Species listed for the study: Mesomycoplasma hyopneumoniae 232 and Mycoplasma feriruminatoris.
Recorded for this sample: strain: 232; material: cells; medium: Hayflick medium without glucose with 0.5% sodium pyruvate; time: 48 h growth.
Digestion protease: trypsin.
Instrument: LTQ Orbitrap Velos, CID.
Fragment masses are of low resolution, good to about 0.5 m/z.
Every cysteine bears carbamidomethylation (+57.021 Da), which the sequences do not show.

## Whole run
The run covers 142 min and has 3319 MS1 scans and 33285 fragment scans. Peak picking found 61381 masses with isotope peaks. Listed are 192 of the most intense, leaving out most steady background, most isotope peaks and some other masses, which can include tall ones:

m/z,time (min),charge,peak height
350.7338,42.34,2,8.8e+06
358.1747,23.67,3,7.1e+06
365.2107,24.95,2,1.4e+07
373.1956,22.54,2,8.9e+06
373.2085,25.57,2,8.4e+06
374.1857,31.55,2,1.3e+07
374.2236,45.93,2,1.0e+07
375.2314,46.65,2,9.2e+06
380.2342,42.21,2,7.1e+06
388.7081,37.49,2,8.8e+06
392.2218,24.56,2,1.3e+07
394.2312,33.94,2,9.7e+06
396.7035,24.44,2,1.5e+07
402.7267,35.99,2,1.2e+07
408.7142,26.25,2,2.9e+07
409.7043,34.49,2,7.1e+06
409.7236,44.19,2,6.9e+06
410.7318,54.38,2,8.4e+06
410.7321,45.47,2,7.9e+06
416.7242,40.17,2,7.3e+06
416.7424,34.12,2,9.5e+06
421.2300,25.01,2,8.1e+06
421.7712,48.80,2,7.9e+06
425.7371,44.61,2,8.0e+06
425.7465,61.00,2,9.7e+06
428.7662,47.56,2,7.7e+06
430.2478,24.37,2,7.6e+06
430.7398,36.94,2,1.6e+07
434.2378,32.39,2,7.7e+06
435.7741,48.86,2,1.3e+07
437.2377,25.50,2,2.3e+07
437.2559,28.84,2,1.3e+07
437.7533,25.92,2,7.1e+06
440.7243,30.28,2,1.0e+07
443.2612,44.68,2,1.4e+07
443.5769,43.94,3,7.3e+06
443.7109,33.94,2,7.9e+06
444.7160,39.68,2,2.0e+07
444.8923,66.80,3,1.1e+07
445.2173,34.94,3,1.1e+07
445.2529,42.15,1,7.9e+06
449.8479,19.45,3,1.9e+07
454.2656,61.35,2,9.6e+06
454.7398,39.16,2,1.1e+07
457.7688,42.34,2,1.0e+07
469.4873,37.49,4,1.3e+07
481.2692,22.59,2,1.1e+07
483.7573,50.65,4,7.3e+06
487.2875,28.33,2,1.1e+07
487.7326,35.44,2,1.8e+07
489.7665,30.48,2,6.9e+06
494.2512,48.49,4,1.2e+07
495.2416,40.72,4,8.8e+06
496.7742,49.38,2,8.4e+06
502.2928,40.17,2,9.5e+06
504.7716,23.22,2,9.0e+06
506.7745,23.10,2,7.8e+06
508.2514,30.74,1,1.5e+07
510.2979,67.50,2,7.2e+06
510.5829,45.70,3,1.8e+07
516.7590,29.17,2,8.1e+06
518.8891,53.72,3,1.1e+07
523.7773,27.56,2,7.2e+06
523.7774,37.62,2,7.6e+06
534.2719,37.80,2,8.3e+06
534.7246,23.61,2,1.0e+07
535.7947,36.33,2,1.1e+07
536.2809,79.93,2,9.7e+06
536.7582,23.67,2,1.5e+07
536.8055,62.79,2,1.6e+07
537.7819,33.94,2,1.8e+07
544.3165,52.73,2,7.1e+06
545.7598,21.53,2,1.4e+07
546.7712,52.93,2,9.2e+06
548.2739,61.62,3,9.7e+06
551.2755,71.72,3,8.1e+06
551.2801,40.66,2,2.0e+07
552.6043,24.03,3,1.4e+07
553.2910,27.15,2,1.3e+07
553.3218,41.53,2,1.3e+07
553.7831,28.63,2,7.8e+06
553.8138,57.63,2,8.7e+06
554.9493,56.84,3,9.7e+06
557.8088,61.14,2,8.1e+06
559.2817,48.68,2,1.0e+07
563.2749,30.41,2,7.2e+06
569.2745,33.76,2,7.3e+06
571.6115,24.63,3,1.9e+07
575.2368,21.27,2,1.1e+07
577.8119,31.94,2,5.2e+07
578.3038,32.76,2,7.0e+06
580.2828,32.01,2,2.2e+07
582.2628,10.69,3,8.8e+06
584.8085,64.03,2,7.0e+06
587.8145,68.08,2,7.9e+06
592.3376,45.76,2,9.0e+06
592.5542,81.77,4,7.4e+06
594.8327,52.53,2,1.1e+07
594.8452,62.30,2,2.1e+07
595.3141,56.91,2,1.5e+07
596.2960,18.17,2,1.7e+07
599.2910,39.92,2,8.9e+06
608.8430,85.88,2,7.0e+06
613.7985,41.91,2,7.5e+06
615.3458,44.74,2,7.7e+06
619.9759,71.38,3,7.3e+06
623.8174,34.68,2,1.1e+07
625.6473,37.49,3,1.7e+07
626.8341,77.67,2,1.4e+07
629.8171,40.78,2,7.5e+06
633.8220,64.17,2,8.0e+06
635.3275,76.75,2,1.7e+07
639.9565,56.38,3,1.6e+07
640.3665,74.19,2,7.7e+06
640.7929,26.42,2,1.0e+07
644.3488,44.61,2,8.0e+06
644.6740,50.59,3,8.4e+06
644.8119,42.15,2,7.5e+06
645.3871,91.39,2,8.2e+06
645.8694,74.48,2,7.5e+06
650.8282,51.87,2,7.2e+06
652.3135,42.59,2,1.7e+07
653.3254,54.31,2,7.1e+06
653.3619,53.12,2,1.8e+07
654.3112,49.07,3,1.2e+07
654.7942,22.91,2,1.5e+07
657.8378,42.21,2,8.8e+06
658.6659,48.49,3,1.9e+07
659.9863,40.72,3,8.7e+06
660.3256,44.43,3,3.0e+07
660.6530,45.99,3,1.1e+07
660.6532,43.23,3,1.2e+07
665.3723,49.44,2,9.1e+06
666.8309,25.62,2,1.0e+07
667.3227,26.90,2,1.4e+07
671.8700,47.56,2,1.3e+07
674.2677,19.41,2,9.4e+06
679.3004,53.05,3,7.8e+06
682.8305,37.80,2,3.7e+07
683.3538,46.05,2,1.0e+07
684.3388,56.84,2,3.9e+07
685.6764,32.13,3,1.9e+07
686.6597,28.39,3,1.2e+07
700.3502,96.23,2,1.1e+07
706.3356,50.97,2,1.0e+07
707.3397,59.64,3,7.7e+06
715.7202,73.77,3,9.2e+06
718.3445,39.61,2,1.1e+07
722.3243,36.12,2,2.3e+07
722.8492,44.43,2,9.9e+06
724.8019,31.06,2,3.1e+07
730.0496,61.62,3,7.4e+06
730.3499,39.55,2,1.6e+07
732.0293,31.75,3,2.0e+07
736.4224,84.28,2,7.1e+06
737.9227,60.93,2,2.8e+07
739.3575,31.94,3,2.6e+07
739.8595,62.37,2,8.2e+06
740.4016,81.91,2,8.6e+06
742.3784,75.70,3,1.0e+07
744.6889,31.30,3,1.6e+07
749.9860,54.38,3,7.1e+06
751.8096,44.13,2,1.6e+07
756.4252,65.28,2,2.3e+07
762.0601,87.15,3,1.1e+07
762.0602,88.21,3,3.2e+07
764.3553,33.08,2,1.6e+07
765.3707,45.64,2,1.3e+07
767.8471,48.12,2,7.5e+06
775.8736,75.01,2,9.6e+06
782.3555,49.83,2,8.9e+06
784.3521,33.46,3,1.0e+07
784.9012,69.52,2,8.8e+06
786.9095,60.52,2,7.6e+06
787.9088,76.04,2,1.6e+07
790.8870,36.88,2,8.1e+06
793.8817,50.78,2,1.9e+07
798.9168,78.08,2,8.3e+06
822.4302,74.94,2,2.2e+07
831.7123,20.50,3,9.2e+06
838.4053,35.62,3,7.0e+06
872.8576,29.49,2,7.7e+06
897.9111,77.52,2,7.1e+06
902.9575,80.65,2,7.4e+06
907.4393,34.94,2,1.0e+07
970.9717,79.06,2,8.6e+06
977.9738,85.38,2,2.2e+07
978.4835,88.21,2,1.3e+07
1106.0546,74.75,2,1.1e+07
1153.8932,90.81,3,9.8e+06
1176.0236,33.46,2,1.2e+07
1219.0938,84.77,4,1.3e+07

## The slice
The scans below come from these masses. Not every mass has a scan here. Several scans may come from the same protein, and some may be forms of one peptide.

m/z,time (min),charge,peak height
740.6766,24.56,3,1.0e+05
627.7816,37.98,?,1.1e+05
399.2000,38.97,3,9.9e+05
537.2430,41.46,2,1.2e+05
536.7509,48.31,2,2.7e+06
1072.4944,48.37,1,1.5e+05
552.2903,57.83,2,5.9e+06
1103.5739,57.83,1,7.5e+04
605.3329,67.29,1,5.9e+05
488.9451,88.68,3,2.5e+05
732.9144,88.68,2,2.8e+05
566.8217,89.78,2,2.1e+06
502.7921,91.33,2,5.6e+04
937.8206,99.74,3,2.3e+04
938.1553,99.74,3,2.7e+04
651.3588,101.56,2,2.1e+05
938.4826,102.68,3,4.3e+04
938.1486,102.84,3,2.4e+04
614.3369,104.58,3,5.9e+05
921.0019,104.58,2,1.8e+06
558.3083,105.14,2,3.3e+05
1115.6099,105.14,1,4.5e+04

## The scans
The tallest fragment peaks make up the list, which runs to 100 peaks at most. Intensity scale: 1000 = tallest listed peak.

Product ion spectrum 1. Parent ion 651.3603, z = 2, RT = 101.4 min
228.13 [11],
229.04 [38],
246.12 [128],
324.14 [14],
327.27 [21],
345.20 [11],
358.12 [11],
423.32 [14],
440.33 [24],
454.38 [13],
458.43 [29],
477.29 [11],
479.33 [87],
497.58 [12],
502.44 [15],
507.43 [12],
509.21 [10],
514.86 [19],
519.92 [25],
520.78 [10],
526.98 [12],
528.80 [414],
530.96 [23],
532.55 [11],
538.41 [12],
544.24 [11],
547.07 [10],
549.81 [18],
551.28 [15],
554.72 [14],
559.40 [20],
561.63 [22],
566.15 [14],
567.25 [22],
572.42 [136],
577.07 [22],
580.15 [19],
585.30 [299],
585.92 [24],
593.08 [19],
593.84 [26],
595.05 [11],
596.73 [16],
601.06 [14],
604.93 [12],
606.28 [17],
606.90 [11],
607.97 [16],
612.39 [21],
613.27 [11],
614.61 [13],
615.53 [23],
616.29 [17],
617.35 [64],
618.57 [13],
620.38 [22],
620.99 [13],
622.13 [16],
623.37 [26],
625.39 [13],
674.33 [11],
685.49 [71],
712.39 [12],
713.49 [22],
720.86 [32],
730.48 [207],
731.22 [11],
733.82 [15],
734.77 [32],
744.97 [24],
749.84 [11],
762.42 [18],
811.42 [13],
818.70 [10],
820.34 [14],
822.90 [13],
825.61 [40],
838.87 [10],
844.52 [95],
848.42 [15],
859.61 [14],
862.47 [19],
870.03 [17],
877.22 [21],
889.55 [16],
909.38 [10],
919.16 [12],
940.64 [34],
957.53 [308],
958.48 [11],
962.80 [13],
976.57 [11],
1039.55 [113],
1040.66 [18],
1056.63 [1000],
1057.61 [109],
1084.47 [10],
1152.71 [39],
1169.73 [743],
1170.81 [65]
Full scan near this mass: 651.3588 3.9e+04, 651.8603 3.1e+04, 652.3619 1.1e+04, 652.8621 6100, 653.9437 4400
Call: LPENYLNLVLN
Reliability: 0.99
Identified fragments: {"b_9": 1056.63, "b_10": 1169.73, "b_8": 957.53, "b_6": 730.48, "y_5": 572.42, "y_2": 246.12, "b_9-NH3": 1039.55, "b_9 13C": 1057.61, "b_7": 844.52, "y_6": 685.49, "b_5": 617.35, "b_10-NH3": 1152.71, "b_8-NH3": 940.64, "y_4": 458.43, "y_4-H2O": 440.33, "b_6-NH3": 713.49, "y_3-H2O": 327.27, "b_9-NH3 13C": 1040.66, "b_8 13C": 958.48}

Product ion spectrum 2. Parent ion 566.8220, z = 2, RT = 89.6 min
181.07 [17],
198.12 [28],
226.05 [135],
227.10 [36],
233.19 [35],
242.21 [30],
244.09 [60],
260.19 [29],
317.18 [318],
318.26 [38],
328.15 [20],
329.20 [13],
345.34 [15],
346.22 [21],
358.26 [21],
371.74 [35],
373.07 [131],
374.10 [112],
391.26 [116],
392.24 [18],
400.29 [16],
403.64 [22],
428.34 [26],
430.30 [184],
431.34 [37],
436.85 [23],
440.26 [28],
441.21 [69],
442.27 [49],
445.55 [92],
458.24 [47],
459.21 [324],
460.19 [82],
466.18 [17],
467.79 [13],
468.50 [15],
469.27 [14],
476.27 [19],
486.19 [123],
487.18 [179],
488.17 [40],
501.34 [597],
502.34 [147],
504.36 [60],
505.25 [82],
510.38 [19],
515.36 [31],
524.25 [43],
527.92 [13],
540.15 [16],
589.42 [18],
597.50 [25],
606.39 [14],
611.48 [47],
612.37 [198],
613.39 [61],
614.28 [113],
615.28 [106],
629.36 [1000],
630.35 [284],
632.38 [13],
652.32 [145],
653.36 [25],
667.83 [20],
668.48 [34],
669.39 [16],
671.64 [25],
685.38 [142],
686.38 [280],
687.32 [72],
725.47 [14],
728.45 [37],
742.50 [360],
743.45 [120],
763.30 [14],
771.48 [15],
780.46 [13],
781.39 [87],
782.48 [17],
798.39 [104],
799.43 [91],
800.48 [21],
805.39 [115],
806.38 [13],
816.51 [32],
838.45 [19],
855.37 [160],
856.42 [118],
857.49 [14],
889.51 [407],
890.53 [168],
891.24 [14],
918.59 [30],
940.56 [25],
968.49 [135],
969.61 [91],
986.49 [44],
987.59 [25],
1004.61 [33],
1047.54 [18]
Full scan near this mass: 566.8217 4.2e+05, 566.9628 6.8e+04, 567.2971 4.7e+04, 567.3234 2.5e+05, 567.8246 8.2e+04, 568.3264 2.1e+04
Call: QDFIQALGLK
Reliability: 0.99
Identified fragments: {"y_6": 629.36, "y_5": 501.34, "y_8": 889.51, "y_7": 742.50, "y_3": 317.18, "y_6 13C": 630.35, "b_6-NH3": 686.38, "y_6-NH3": 612.37, "y_4": 430.30, "b_4-NH3": 487.18, "y_8 13C": 890.53, "b_8-H2O": 855.37, "y_5 13C": 502.34, "b_6-H2O": 685.38, "b_2-H2O": 226.05, "b_9-H2O": 968.49, "b_3-H2O": 373.07, "b_4-H2O": 486.19, "y_7 13C": 743.45, "b_3": 391.26, "b_5-H2O": 614.28, "b_7-H2O": 798.39, "y_8 2+": 445.55, "b_9-H2O 13C": 969.61, "b_6-NH3 13C": 687.32, "y_6-NH3 13C": 613.39, "b_2": 244.09, "b_4": 504.36, "b_9": 986.49, "b_4-NH3 13C": 488.17, "y_4 13C": 431.34, "y_7 2+": 371.74, "y_9": 1004.61, "b_7": 816.51, "y_2-H2O": 242.21, "y_2": 260.19, "b_3 13C": 392.24}

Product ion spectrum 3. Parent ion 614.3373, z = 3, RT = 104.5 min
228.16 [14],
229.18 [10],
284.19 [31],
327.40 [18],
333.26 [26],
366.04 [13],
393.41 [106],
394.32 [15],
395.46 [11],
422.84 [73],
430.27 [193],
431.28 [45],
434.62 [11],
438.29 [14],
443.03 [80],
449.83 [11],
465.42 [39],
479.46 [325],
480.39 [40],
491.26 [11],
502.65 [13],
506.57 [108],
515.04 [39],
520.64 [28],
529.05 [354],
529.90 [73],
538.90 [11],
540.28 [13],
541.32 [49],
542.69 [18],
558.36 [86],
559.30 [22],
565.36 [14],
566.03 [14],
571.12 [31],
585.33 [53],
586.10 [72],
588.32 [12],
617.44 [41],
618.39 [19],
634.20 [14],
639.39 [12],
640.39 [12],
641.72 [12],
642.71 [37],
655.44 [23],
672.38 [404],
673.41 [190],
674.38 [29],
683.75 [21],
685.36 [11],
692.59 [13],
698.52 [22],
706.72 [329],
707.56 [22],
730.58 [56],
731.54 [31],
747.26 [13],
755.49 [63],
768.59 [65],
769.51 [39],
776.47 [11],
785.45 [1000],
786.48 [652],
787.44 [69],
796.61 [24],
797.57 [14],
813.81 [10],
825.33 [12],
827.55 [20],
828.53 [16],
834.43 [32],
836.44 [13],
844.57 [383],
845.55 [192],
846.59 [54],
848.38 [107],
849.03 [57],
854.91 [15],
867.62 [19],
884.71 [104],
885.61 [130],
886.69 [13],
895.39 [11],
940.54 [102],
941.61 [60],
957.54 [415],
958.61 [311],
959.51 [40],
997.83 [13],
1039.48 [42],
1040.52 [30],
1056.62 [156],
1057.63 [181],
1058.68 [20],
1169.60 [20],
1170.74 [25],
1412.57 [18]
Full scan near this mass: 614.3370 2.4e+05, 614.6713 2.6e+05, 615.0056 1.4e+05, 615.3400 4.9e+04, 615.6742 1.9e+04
Relative to scan 1, this peptide measures about 539.28 Da heavier. Shared peaks include that scan's b_5, b_7, b_8 and b_9. Shifted by that mass: scan 1's y_2 to 785.45 (y_6 here).
Call: LPENYLNLVLNQPWK
Reliability: 0.99
Identified fragments: {"y_6": 785.45, "y_6 13C": 786.48, "b_8": 957.54, "y_5": 672.38, "b_7": 844.57, "b_9 2+": 529.05, "b_12 2+": 706.72, "b_8 2+": 479.46, "b_8 13C": 958.61, "y_3": 430.27, "b_7 13C": 845.55, "y_5 13C": 673.41, "b_9": 1056.62, "b_14 2+": 848.38, "y_6 2+": 393.41, "y_7": 884.71, "b_8-NH3": 940.54, "y_4": 558.36, "y_7 2+": 443.03, "b_7 2+": 422.84, "b_8-NH3 13C": 941.61, "b_10 2+": 585.33, "y_4-NH3": 541.32, "y_3 13C": 431.28, "b_5": 617.44, "y_2": 333.26, "y_5-NH3": 655.44, "y_4 13C": 559.30, "b_5 13C": 618.39}

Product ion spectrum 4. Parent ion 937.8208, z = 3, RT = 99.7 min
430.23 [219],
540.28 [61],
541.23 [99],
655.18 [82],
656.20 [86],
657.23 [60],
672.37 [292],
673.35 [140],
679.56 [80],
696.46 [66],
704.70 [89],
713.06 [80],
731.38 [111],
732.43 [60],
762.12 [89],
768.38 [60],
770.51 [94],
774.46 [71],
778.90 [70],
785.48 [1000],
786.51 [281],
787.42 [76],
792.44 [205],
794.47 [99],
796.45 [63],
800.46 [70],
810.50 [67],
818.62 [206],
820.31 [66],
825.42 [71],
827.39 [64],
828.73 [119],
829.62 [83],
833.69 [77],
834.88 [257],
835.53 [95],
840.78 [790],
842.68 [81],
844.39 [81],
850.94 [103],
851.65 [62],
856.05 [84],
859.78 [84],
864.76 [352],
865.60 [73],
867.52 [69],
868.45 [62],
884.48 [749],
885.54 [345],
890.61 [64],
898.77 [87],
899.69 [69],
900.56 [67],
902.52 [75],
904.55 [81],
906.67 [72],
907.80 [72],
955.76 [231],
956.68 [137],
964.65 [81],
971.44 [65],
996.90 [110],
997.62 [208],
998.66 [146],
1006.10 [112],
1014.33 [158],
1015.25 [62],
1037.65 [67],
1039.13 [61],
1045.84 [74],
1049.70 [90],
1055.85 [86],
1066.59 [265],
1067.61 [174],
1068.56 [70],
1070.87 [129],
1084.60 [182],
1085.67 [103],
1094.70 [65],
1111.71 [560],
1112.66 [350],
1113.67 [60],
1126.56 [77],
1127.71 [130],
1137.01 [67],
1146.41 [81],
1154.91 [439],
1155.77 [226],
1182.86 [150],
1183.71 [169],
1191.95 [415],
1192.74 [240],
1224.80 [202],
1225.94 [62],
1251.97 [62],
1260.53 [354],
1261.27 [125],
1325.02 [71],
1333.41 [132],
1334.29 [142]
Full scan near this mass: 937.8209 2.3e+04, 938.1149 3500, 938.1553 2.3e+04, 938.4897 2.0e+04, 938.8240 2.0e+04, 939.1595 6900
Against scan 3, the neutral mass is about 970.45 Da heavier. Recurring here: scan 3's y_3, y_5, y_6 and y_7. Shifted by that mass, divided by the ion's charge: scan 3's b_8 2+ to 964.65 (b_16 2+ here), b_9 2+ to 1014.33 (b_17 2+ here), b_10 2+ to 1070.87 (b_18 2+ here), b_12 2+ to 1191.95 (b_20 2+ here), b_14 2+ to 1333.41 (b_22 2+ here).
Call: EYPNPNQKLPENYLNLVLNQPWK
Reliability: 0.99
Identified fragments: {"y_6": 785.48, "y_21 3+": 840.78, "y_7": 884.48, "y_9": 1111.71, "y_19 2+": 1154.91, "b_20 2+": 1191.95, "y_21 2+": 1260.53, "y_14 2+": 864.76, "y_9 13C": 1112.66, "y_7 13C": 885.54, "y_5": 672.37, "y_6 13C": 786.51, "b_9-H2O": 1066.59, "y_3": 430.23, "y_8": 997.62, "y_10": 1224.80, "b_9": 1084.60, "b_9-H2O 13C": 1067.61, "b_17 2+": 1014.33, "y_8 13C": 998.66, "y_5 13C": 673.35, "b_22 2+": 1333.41, "b_19 2+": 1127.71, "b_18 2+": 1070.87, "b_14 2+": 850.94, "b_9 13C": 1085.67, "b_13 2+": 794.47, "b_11 2+": 656.20, "b_16 2+": 964.65, "b_12 2+": 713.06, "b_7-H2O": 825.42, "y_7-NH3": 867.52, "b_8": 971.44, "y_10 13C": 1225.94}

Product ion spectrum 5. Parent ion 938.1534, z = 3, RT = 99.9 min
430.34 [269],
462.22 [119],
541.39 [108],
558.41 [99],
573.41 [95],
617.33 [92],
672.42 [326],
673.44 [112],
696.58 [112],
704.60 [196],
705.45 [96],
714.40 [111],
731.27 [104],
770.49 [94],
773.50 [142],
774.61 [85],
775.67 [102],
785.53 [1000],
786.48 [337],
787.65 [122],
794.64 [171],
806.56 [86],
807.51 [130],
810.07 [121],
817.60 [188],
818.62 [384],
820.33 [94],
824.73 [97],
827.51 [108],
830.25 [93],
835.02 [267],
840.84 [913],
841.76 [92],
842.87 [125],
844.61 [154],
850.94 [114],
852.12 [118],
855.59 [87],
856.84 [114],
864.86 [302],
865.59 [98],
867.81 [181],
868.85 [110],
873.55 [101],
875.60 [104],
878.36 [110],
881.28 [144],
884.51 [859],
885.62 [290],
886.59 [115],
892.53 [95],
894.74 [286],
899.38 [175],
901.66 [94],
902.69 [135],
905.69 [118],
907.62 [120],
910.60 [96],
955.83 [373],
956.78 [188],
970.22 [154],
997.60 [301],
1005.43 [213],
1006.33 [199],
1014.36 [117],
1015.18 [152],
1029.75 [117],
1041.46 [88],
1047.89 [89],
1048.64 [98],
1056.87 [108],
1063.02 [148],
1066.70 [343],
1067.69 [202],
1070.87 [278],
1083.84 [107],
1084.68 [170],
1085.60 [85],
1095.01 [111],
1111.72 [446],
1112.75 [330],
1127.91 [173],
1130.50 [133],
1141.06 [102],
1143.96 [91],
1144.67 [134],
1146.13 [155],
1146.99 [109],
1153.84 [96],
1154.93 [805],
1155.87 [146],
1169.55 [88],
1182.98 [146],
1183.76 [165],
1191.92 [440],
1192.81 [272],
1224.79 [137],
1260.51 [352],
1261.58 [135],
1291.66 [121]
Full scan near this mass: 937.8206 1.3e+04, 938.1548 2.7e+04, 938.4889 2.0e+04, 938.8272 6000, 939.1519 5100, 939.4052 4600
Call: EYPNPNQKLPENYLNLVLNQPWK picked at isotope +1
Reliability: 0.40
Not ruled out: EYPNPN[+0.9840]QKLPENYLNLVLNQPWK, 0.20; EYPN[+0.9840]PNQKLPENYLNLVLNQPWK, 0.20; EYPNPNQKLPEN[+0.9840]YLNLVLNQPWK, 0.15
The 1 Da shift has two readings: isotope or deamidation.
Identified fragments (best match): {"y_6": 785.53, "y_21 3+": 840.84, "y_7": 884.51, "y_19 2+": 1154.93, "y_9": 1111.72, "b_20 2+": 1191.92, "y_21 2+": 1260.51, "y_6 13C": 786.48, "y_9 13C": 1112.75, "y_5": 672.42, "y_14 2+": 864.86, "y_8": 997.60, "y_7 13C": 885.62, "b_18 2+": 1070.87, "y_3": 430.34, "b_19 2+": 1127.91, "b_13 2+": 794.64, "b_9": 1084.68, "y_10": 1224.79, "b_17 2+": 1014.36, "b_14 2+": 850.94, "y_5 13C": 673.44, "y_4-NH3": 541.39, "y_4": 558.41, "b_9 13C": 1085.60}

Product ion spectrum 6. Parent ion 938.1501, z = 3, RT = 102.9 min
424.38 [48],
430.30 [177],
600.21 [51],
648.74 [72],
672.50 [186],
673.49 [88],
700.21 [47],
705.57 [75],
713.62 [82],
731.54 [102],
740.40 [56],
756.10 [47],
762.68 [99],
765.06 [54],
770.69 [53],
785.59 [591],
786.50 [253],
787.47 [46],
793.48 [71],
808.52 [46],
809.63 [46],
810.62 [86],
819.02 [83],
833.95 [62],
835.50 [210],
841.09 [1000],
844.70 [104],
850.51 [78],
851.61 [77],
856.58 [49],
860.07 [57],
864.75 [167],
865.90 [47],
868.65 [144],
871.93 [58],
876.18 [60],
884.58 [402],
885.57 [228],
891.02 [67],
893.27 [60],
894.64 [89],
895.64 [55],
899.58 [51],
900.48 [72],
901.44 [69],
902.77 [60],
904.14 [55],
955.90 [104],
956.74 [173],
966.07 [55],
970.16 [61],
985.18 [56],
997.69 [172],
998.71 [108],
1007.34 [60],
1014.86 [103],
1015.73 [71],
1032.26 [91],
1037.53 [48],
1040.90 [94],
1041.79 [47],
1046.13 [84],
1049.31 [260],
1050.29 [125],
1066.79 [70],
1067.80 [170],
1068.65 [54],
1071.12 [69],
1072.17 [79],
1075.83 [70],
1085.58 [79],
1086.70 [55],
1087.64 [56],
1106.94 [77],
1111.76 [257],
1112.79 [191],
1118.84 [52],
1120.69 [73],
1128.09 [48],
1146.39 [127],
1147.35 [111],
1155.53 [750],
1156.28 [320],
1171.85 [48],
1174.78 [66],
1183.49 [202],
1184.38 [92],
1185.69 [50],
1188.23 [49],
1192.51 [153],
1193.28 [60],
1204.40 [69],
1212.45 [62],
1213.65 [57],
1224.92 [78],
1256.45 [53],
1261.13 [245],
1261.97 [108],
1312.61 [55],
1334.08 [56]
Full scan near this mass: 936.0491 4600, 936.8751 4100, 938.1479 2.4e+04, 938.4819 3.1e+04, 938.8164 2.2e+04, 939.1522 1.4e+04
Against scan 4, this peptide measures about 0.99 Da heavier. Shared peaks include that scan's y_5, y_6, y_7, y_8, y_9, y_10, y_14 2+ and y_21 3+.
Call: EYPNPN[+0.9840]QKLPENYLNLVLNQPWK
Reliability: 0.65
Not ruled out: EYPNPNQ[+0.9840]KLPENYLNLVLNQPWK, 0.20; EYPN[+0.9840]PNQKLPENYLNLVLNQPWK, 0.05; EYPNPNQKLPEN[+0.9840]YLNLVLNQPWK, 0.05
Too few site-determining ions to place the modification firmly.
Identified fragments (best match): {"y_21 3+": 841.09, "y_19 2+": 1155.53, "y_6": 785.59, "y_7": 884.58, "y_17 2+": 1049.31, "y_9": 1111.76, "y_6 13C": 786.50, "y_21 2+": 1261.13, "y_7 13C": 885.57, "y_9 13C": 1112.79, "y_5": 672.50, "y_3": 430.30, "y_8": 997.69, "y_14 2+": 864.75, "b_20 2+": 1192.51, "y_19-H2O 2+": 1146.39, "y_8 13C": 998.71, "b_17 2+": 1014.86, "y_5 13C": 673.49, "b_12 2+": 713.62, "b_9": 1085.58, "y_10": 1224.92, "b_18 2+": 1071.12, "y_16 2+": 985.18, "b_9 13C": 1086.70}

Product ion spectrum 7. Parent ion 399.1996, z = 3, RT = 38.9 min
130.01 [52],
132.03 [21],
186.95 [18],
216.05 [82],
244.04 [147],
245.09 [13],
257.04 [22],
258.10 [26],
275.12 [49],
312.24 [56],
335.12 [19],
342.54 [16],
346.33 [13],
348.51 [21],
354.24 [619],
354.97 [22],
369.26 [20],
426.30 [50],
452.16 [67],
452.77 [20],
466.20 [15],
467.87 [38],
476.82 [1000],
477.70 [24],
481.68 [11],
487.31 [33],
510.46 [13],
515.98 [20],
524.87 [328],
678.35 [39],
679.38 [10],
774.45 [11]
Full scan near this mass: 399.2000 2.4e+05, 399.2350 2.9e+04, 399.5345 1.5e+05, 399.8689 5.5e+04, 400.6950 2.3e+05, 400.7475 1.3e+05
Call: GWTNIHPDQK
Reliability: 0.99
Identified fragments: {"y_8 2+": 476.82, "b_9 2+": 524.87, "b_2": 244.04, "a_2": 216.05, "b_8-H2O 2+": 452.16, "y_1-NH3": 130.01, "y_7 2+": 426.30, "y_2": 275.12, "y_8-H2O 2+": 467.87, "y_4": 487.31, "y_2-NH3": 258.10, "y_2-H2O": 257.04, "y_6 2+": 369.26}

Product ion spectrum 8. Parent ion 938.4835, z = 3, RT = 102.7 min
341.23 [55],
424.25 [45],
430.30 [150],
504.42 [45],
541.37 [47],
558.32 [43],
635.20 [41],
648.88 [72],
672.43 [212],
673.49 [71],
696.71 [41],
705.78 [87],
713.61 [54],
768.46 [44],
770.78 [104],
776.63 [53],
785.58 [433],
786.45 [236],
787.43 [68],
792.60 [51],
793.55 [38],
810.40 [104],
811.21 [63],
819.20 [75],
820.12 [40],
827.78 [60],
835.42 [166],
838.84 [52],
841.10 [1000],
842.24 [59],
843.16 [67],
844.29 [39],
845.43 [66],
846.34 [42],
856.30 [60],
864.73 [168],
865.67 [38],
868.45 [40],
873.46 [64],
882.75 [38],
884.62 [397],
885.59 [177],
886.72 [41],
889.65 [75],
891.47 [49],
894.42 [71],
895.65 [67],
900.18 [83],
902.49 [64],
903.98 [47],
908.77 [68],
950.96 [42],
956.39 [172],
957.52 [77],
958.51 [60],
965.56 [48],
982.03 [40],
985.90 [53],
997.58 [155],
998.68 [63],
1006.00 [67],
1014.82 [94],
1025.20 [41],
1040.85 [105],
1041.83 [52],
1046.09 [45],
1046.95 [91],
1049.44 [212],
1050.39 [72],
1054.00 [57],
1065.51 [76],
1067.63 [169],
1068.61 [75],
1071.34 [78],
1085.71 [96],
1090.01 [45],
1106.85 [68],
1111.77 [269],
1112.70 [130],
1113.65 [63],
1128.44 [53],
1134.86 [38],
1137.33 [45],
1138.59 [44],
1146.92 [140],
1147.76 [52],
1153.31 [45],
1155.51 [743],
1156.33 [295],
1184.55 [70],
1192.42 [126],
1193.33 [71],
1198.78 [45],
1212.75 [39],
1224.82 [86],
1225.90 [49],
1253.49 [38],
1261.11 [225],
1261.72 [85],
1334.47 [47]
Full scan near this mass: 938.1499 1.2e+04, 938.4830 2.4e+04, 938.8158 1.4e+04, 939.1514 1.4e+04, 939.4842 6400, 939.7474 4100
Call: EYPNPN[+0.9840]QKLPEN[+0.9840]YLNLVLNQPWK
Reliability: 0.45
Not ruled out: EYPNPN[+0.9840]QKLPENYLN[+0.9840]LVLNQPWK, 0.20; EYPN[+0.9840]PNQKLPEN[+0.9840]YLNLVLNQPWK, 0.10; EYPN[+0.9840]PNQKLPENYLN[+0.9840]LVLNQPWK, 0.05
Too few site-determining ions to place the modification firmly.
Identified fragments (best match): {"y_21 3+": 841.10, "y_19 2+": 1155.51, "y_6": 785.58, "y_7": 884.62, "y_9": 1111.77, "y_6 13C": 786.45, "y_21 2+": 1261.11, "y_5": 672.43, "y_7 13C": 885.59, "b_9-H2O": 1067.63, "y_8": 997.58, "y_3": 430.30, "y_19-H2O 2+": 1146.92, "y_9 13C": 1112.70, "y_17-H2O 2+": 1040.85, "b_9": 1085.71, "y_10": 1224.82, "b_15-H2O 2+": 900.18, "y_5 13C": 673.49, "y_8 13C": 998.68, "y_10 13C": 1225.90, "b_16 2+": 965.56, "y_4-NH3": 541.37, "b_4": 504.42, "y_4": 558.32, "y_20 2+": 1212.75}

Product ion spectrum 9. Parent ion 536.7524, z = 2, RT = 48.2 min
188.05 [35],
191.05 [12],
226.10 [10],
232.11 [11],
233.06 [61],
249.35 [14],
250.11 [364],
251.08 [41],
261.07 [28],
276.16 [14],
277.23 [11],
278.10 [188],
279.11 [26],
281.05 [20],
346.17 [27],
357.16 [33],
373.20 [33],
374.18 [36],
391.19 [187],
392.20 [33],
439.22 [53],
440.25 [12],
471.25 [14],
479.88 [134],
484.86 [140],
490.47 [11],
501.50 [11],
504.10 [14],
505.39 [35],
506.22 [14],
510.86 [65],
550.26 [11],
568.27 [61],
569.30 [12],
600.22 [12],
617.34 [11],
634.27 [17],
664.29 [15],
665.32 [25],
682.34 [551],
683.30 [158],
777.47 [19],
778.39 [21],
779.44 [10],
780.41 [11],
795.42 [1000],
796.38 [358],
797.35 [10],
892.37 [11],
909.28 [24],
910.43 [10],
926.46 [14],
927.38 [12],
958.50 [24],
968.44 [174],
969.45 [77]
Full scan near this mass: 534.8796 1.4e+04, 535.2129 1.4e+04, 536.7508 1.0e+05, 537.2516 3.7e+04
Call: NYLNEYEK
Reliability: 0.99
Identified fragments: {"y_6": 795.42, "y_5": 682.34, "a_2": 250.11, "y_6 13C": 796.38, "b_2": 278.10, "b_3": 391.19, "y_5 13C": 683.30, "y_7 2+": 479.88, "y_4": 568.27, "y_3": 439.22, "b_3-NH3": 374.18, "b_4": 505.39, "b_3 13C": 392.20, "b_3-H2O": 373.20, "b_2-NH3": 261.07, "y_5-NH3": 665.32, "y_7": 958.50, "b_7-NH3": 909.28, "y_6-NH3": 778.39, "b_4 13C": 506.22, "y_4 13C": 569.30, "y_3 13C": 440.25, "b_7-NH3 13C": 910.43}

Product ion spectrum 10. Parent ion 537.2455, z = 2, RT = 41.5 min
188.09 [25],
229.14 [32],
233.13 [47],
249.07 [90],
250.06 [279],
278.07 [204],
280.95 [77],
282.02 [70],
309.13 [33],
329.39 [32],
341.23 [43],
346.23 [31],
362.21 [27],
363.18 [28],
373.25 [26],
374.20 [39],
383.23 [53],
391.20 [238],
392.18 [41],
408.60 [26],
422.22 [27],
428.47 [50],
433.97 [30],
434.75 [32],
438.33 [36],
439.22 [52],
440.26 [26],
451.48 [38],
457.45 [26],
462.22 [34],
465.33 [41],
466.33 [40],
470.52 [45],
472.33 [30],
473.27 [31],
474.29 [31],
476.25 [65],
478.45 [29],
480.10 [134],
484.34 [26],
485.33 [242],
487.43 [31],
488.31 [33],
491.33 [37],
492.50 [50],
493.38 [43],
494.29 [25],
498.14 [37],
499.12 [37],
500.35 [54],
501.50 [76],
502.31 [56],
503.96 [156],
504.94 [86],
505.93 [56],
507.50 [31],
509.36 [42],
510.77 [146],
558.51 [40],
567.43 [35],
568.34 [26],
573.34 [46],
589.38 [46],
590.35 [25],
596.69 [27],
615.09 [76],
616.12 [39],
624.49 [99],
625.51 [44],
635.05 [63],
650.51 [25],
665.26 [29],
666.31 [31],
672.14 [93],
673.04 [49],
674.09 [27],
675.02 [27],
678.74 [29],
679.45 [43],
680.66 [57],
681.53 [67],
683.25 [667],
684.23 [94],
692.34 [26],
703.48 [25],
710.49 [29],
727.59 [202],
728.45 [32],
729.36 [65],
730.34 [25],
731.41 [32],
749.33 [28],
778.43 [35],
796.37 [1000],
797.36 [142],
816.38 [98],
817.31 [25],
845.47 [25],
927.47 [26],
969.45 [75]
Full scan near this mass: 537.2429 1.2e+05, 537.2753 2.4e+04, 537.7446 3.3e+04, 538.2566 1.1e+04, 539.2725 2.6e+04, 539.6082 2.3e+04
Compared with scan 9, this peptide measures about 0.99 Da heavier. The peaks in common include that scan's b_2, b_3, y_3 and y_7 2+.
Call: NYLN[+0.9840]EYEK
Reliability: 0.98
Identified fragments: {"y_6": 796.37, "y_5": 683.25, "a_2": 250.06, "b_3": 391.20, "b_2": 278.07, "y_6 13C": 797.36, "y_7 2+": 480.10, "y_5 13C": 684.23, "y_3": 439.22, "b_3 13C": 392.18, "b_3-NH3": 374.20, "y_5-H2O": 665.26, "a_3": 363.18, "b_3-H2O": 373.25, "b_7": 927.47}

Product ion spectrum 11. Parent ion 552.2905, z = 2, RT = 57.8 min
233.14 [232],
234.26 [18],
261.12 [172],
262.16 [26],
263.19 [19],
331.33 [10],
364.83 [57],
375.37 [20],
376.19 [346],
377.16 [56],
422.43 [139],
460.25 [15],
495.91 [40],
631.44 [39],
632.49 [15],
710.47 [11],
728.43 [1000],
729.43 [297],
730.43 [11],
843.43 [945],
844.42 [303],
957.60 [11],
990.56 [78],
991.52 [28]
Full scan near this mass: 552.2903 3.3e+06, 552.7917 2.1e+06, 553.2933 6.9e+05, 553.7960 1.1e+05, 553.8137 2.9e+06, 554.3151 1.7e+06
Call: IFDPGNELAK
Reliability: 0.99
Identified fragments: {"y_7": 728.43, "y_8": 843.43, "b_3": 376.19, "y_8 13C": 844.42, "y_7 13C": 729.43, "a_2": 233.14, "b_2": 261.12, "y_8 2+": 422.43, "y_9": 990.56, "y_7 2+": 364.83, "b_3 13C": 377.16, "y_9 2+": 495.91, "y_6": 631.44, "y_9 13C": 991.52, "y_6 13C": 632.49, "y_4": 460.25, "y_7-H2O": 710.47, "y_3": 331.33}

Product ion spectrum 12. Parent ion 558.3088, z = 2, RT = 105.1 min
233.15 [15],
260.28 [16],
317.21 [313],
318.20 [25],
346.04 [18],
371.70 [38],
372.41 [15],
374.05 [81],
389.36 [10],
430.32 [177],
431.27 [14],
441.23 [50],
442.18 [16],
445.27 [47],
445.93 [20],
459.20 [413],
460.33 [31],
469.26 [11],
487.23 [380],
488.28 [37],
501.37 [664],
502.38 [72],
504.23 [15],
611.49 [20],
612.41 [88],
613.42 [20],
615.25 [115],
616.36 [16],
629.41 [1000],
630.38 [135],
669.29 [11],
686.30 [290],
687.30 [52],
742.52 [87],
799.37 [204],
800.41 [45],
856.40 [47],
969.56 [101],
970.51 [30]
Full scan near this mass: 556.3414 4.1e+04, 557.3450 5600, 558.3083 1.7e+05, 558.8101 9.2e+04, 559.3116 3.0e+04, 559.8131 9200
Against scan 2, this peptide measures about 17.03 Da lighter. Recurring here: that scan's y_2, y_3, y_4, y_5, y_6, y_7, y_7 2+ and y_8 2+. Moved by the same mass: scan 2's b_3 to 374.05, b_4 to 487.23, b_7 to 799.37, b_9 to 969.56.
Call: [-17.0265]-QDFIQALGLK
Reliability: 0.99
Identified fragments: {"y_6": 629.41, "y_5": 501.37, "a_4": 459.20, "b_4": 487.23, "y_3": 317.21, "b_6": 686.30, "b_7": 799.37, "y_4": 430.32, "y_6 13C": 630.38, "b_5": 615.25, "b_9": 969.56, "y_6-NH3": 612.41, "y_7": 742.52, "b_3": 374.05, "y_5 13C": 502.38, "b_6 13C": 687.30, "b_8": 856.40, "y_8 2+": 445.27, "b_7 13C": 800.41, "y_7 2+": 371.70, "b_4 13C": 488.28, "b_9 13C": 970.51, "y_6-NH3 13C": 613.42, "y_2": 260.28, "b_5 13C": 616.36, "y_4 13C": 431.27, "b_6-NH3": 669.29}

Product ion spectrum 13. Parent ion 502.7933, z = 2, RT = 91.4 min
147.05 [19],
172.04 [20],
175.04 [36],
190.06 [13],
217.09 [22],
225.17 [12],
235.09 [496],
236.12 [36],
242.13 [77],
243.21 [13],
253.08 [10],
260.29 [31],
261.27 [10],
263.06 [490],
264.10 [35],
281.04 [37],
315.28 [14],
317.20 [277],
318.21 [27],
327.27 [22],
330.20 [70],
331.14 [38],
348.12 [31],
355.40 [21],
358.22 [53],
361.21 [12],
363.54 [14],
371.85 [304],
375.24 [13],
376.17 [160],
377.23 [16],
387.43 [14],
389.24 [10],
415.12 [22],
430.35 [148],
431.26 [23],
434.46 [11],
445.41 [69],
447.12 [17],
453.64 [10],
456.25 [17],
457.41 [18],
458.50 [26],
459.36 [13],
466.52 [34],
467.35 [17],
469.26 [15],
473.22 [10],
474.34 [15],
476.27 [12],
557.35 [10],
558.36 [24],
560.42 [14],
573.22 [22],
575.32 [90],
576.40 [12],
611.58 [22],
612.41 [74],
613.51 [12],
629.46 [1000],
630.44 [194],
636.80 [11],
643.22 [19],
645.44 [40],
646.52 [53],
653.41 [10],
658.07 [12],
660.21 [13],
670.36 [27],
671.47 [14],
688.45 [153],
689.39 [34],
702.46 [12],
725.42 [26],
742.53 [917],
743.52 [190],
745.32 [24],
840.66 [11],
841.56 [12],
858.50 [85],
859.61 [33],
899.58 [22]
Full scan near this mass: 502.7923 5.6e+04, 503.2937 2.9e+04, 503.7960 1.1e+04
Against scan 2, this peptide measures about 128.06 Da lighter. Shared peaks include that scan's y_2, y_3, y_4, y_6, y_7, y_7 2+ and y_8 2+. Shifted by that mass: that scan's b_3 to 263.06 (b_2 here), b_4 to 376.17 (b_3 here), b_7 to 688.45 (b_6 here), b_9 to 858.50 (b_8 here).
Call: DFIQALGLK
Reliability: 0.99
Identified fragments: {"y_6": 629.46, "y_7": 742.53, "a_2": 235.09, "b_2": 263.06, "y_7 2+": 371.85, "y_3": 317.20, "y_6 13C": 630.44, "y_7 13C": 743.52, "b_3": 376.17, "b_6": 688.45, "y_4": 430.35, "b_5": 575.32, "b_8": 858.50, "y_6-NH3": 612.41, "y_8 2+": 445.41, "b_3-H2O": 358.22, "b_6 13C": 689.39, "b_8 13C": 859.61, "y_2": 260.29, "b_6-H2O": 670.36, "y_7-NH3": 725.42, "b_5-NH3": 558.36, "b_7": 745.32, "y_4 13C": 431.26, "b_3 13C": 377.23, "b_6-H2O 13C": 671.47, "y_6-NH3 13C": 613.51, "b_5 13C": 576.40}

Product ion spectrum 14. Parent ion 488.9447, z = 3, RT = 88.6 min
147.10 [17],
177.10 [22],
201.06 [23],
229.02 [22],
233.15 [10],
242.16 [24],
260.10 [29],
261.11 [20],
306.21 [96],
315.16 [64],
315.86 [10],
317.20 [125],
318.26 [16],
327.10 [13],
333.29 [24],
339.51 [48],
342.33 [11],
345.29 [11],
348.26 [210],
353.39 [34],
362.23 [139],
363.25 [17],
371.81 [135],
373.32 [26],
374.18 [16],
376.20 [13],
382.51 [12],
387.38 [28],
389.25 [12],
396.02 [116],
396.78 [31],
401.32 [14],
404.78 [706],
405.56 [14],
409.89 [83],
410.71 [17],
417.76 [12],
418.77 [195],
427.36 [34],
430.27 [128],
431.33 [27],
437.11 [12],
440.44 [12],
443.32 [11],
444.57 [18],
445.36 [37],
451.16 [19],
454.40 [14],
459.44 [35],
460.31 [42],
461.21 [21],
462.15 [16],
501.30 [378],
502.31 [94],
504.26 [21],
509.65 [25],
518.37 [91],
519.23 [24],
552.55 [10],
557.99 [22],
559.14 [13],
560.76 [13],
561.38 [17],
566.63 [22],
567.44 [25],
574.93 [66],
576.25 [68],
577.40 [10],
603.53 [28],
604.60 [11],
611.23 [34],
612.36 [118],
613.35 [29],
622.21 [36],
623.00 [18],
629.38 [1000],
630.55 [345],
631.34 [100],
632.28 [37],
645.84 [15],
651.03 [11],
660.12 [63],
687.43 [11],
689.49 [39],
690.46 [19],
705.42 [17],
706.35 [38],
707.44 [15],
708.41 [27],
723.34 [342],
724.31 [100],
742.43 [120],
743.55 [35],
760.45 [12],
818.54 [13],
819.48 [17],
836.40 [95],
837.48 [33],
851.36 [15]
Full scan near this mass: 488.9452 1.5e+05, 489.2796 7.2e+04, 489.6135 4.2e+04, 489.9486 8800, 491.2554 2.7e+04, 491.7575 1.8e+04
Compared with scan 2, this peptide measures about 332.18 Da heavier. Shared peaks include that scan's y_2, y_3, y_4, y_5, y_6, y_7, y_7 2+ and y_8 2+. Moved by the same mass: that scan's b_2 to 576.25 (b_5 here), b_3 to 723.34 (b_6 here), b_4 to 836.40 (b_7 here).
Call: GFKQDFIQALGLK
Reliability: 0.99
Identified fragments: {"y_6": 629.38, "y_5": 501.30, "y_6 13C": 630.55, "b_6": 723.34, "b_7 2+": 418.77, "b_6 2+": 362.23, "y_7 2+": 371.81, "y_4": 430.27, "y_3": 317.20, "y_7": 742.43, "y_6-NH3": 612.36, "b_6 13C": 724.31, "b_7": 836.40, "y_5 13C": 502.31, "b_9 2+": 518.37, "b_7-H2O 2+": 409.89, "b_5": 576.25, "b_10 2+": 574.93, "y_8 2+": 445.36, "y_7 13C": 743.55, "b_7 13C": 837.48, "y_6-NH3 13C": 613.35, "y_2": 260.10, "y_4 13C": 431.33, "y_2-H2O": 242.16, "b_3": 333.29, "a_2": 177.10, "b_5 13C": 577.40}

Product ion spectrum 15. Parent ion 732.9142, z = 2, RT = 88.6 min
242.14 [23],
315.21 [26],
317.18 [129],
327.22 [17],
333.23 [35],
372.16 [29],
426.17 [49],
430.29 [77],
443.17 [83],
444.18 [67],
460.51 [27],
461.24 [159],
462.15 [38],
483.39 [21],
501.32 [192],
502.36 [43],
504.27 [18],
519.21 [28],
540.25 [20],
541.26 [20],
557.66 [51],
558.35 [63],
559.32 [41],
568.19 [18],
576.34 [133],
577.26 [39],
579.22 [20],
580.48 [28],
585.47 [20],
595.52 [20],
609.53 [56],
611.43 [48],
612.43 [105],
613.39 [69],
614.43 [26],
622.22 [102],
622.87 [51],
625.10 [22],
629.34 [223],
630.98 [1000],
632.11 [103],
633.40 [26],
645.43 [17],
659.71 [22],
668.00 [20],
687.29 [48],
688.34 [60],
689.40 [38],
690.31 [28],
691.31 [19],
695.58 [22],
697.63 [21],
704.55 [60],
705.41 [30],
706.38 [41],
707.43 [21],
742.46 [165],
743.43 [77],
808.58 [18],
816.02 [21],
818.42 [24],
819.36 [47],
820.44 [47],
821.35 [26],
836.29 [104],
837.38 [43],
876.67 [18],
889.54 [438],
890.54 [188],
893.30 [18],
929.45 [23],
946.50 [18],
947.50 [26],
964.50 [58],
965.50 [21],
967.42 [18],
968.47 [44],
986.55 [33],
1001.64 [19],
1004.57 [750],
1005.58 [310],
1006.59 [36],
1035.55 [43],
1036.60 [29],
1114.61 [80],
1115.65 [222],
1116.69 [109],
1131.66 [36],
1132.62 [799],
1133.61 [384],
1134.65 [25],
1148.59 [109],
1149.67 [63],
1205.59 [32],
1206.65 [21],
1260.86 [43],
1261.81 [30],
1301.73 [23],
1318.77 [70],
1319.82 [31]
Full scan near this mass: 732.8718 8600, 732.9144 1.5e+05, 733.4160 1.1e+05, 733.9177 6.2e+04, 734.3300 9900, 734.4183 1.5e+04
The same neutral mass as scan 14, in a different charge state and at about the same time. The peaks in common include scan 14's b_3, b_5, b_7, y_3, y_4, y_5, y_6 and y_7.
Call: GFKQDFIQALGLK
Reliability: 0.99
Identified fragments: {"y_11 2+": 630.98, "y_10": 1132.62, "y_9": 1004.57, "y_8": 889.54, "y_10 13C": 1133.61, "y_9 13C": 1005.58, "y_6": 629.34, "y_10-NH3": 1115.65, "y_5": 501.32, "y_8 13C": 890.54, "y_7": 742.46, "b_4": 461.24, "b_5": 576.34, "y_3": 317.18, "y_10-NH3 13C": 1116.69, "b_10": 1148.59, "y_6-NH3": 612.43, "b_7": 836.29, "b_4-H2O": 443.17, "y_10-H2O": 1114.61, "y_4": 430.29, "y_7 13C": 743.43, "b_12": 1318.77, "b_5-H2O": 558.35, "b_10 13C": 1149.67, "b_8": 964.50, "b_7-NH3": 819.36, "y_5 13C": 502.36, "b_7 13C": 837.38, "b_9": 1035.55, "b_6-NH3": 706.38, "b_5 13C": 577.26, "b_4 13C": 462.15, "b_10-NH3": 1131.66, "b_3": 333.23, "y_9-H2O": 986.55, "b_11": 1205.59, "b_12 13C": 1319.82, "b_9 13C": 1036.60, "b_8-NH3": 947.50, "b_7-H2O": 818.42, "b_12-NH3": 1301.73, "y_2-H2O": 242.14, "b_6-NH3 13C": 707.43, "b_8 13C": 965.50, "b_11 13C": 1206.65, "b_8-H2O": 946.50}

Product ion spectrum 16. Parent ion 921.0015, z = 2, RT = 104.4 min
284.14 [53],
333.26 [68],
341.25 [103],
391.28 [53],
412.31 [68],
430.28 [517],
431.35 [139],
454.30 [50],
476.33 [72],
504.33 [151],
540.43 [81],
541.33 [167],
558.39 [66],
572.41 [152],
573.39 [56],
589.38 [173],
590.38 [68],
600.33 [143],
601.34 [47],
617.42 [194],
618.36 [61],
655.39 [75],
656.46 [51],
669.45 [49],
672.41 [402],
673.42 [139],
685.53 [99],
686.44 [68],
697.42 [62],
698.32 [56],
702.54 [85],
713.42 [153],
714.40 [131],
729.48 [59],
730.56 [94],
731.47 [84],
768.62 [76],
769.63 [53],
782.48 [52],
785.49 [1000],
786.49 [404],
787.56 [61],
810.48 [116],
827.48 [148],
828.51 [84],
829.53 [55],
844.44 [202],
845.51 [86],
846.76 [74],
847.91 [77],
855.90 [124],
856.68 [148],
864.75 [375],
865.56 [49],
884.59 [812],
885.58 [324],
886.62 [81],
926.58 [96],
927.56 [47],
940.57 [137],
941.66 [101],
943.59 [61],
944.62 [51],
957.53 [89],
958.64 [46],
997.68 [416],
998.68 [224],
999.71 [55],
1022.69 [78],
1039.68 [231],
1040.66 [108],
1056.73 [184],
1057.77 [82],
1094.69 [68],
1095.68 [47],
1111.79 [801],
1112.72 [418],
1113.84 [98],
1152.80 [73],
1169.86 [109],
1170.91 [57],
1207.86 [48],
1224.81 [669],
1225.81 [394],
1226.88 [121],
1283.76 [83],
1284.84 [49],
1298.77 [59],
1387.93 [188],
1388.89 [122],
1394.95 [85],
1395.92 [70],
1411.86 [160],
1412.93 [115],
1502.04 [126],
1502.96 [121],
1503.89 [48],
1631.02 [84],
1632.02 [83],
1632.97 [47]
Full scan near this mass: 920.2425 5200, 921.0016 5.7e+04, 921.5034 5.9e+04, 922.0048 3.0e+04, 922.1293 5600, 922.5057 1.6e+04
The same neutral mass as scan 3, at another charge and at about the same time. Shared peaks include that scan's b_8, b_9, y_2, y_3, y_4, y_5, y_6 and y_7.
Call: LPENYLNLVLNQPWK
Reliability: 0.99
Identified fragments: {"y_6": 785.49, "y_7": 884.59, "y_9": 1111.79, "y_10": 1224.81, "y_3": 430.28, "y_9 13C": 1112.72, "y_8": 997.68, "y_6 13C": 786.49, "y_5": 672.41, "y_10 13C": 1225.81, "y_14 2+": 864.75, "y_7 13C": 885.58, "b_9-NH3": 1039.68, "y_8 13C": 998.68, "b_7": 844.44, "b_5": 617.42, "y_11": 1387.93, "b_9": 1056.73, "a_5": 589.38, "y_4-NH3": 541.33, "b_12": 1411.86, "b_6-NH3": 713.42, "b_7-NH3": 827.48, "b_5-NH3": 600.33, "y_5 13C": 673.42, "y_3 13C": 431.35, "b_8-NH3": 940.57, "y_12": 1502.04, "y_11 13C": 1388.89, "y_12 13C": 1502.96, "b_12 13C": 1412.93, "b_10": 1169.86, "b_9-NH3 13C": 1040.66, "b_8-NH3 13C": 941.66, "b_6": 730.56, "b_8": 957.53, "b_7 13C": 845.51, "a_6": 702.54, "y_13": 1631.02, "b_7-NH3 13C": 828.51, "y_13 13C": 1632.02, "b_11": 1283.76, "b_9 13C": 1057.77, "y_4-H2O": 540.43, "y_5-NH3": 655.39, "b_10-NH3": 1152.80, "y_9-NH3": 1094.69, "y_3-H2O": 412.31, "y_2": 333.26, "y_4": 558.39, "b_5 13C": 618.36, "b_10 13C": 1170.91, "b_4": 454.30, "b_11 13C": 1284.84, "y_10-NH3": 1207.86, "y_9-NH3 13C": 1095.68, "b_5-NH3 13C": 601.34, "b_8 13C": 958.64}

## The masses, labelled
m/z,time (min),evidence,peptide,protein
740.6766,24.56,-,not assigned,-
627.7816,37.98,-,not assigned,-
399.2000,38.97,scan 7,GWTNIHPDQK,mhp493
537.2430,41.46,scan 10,NYLN[+0.9840]EYEK,mhp493
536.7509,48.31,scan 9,NYLNEYEK,mhp493
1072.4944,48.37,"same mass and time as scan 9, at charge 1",NYLNEYEK,mhp493
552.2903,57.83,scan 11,IFDPGNELAK,mhp493
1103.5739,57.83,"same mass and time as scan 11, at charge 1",IFDPGNELAK,mhp493
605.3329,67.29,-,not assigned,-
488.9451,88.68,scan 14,GFKQDFIQALGLK,mhp493
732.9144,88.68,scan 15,GFKQDFIQALGLK,mhp493
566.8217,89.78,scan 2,QDFIQALGLK,mhp493
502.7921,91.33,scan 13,DFIQALGLK,mhp493
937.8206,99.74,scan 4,EYPNPNQKLPENYLNLVLNQPWK,mhp493
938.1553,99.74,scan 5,EYPNPNQKLPENYLNLVLNQPWK picked at isotope +1 (uncertain),mhp493
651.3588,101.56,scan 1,LPENYLNLVLN,mhp493
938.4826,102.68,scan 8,EYPNPN[+0.9840]QKLPEN[+0.9840]YLNLVLNQPWK (site uncertain),mhp493
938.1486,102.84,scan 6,EYPNPN[+0.9840]QKLPENYLNLVLNQPWK (site uncertain),mhp493
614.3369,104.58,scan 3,LPENYLNLVLNQPWK,mhp493
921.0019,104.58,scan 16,LPENYLNLVLNQPWK,mhp493
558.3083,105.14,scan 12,[-17.0265]-QDFIQALGLK,mhp493
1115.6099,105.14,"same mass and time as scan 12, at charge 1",[-17.0265]-QDFIQALGLK,mhp493

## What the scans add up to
- Scans 1, 2, 3, 4, 5, 6, 7, 8, 9, 10, 11, 12, 13, 14, 15 and 16: 9 peptides of Uncharacterized protein (mhp493, Q600G2, Mesomycoplasma hyopneumoniae). These scans cover residues 1470-1482, 1496-1505, 1527-1534 and 1542-1574 of its 1879 residues.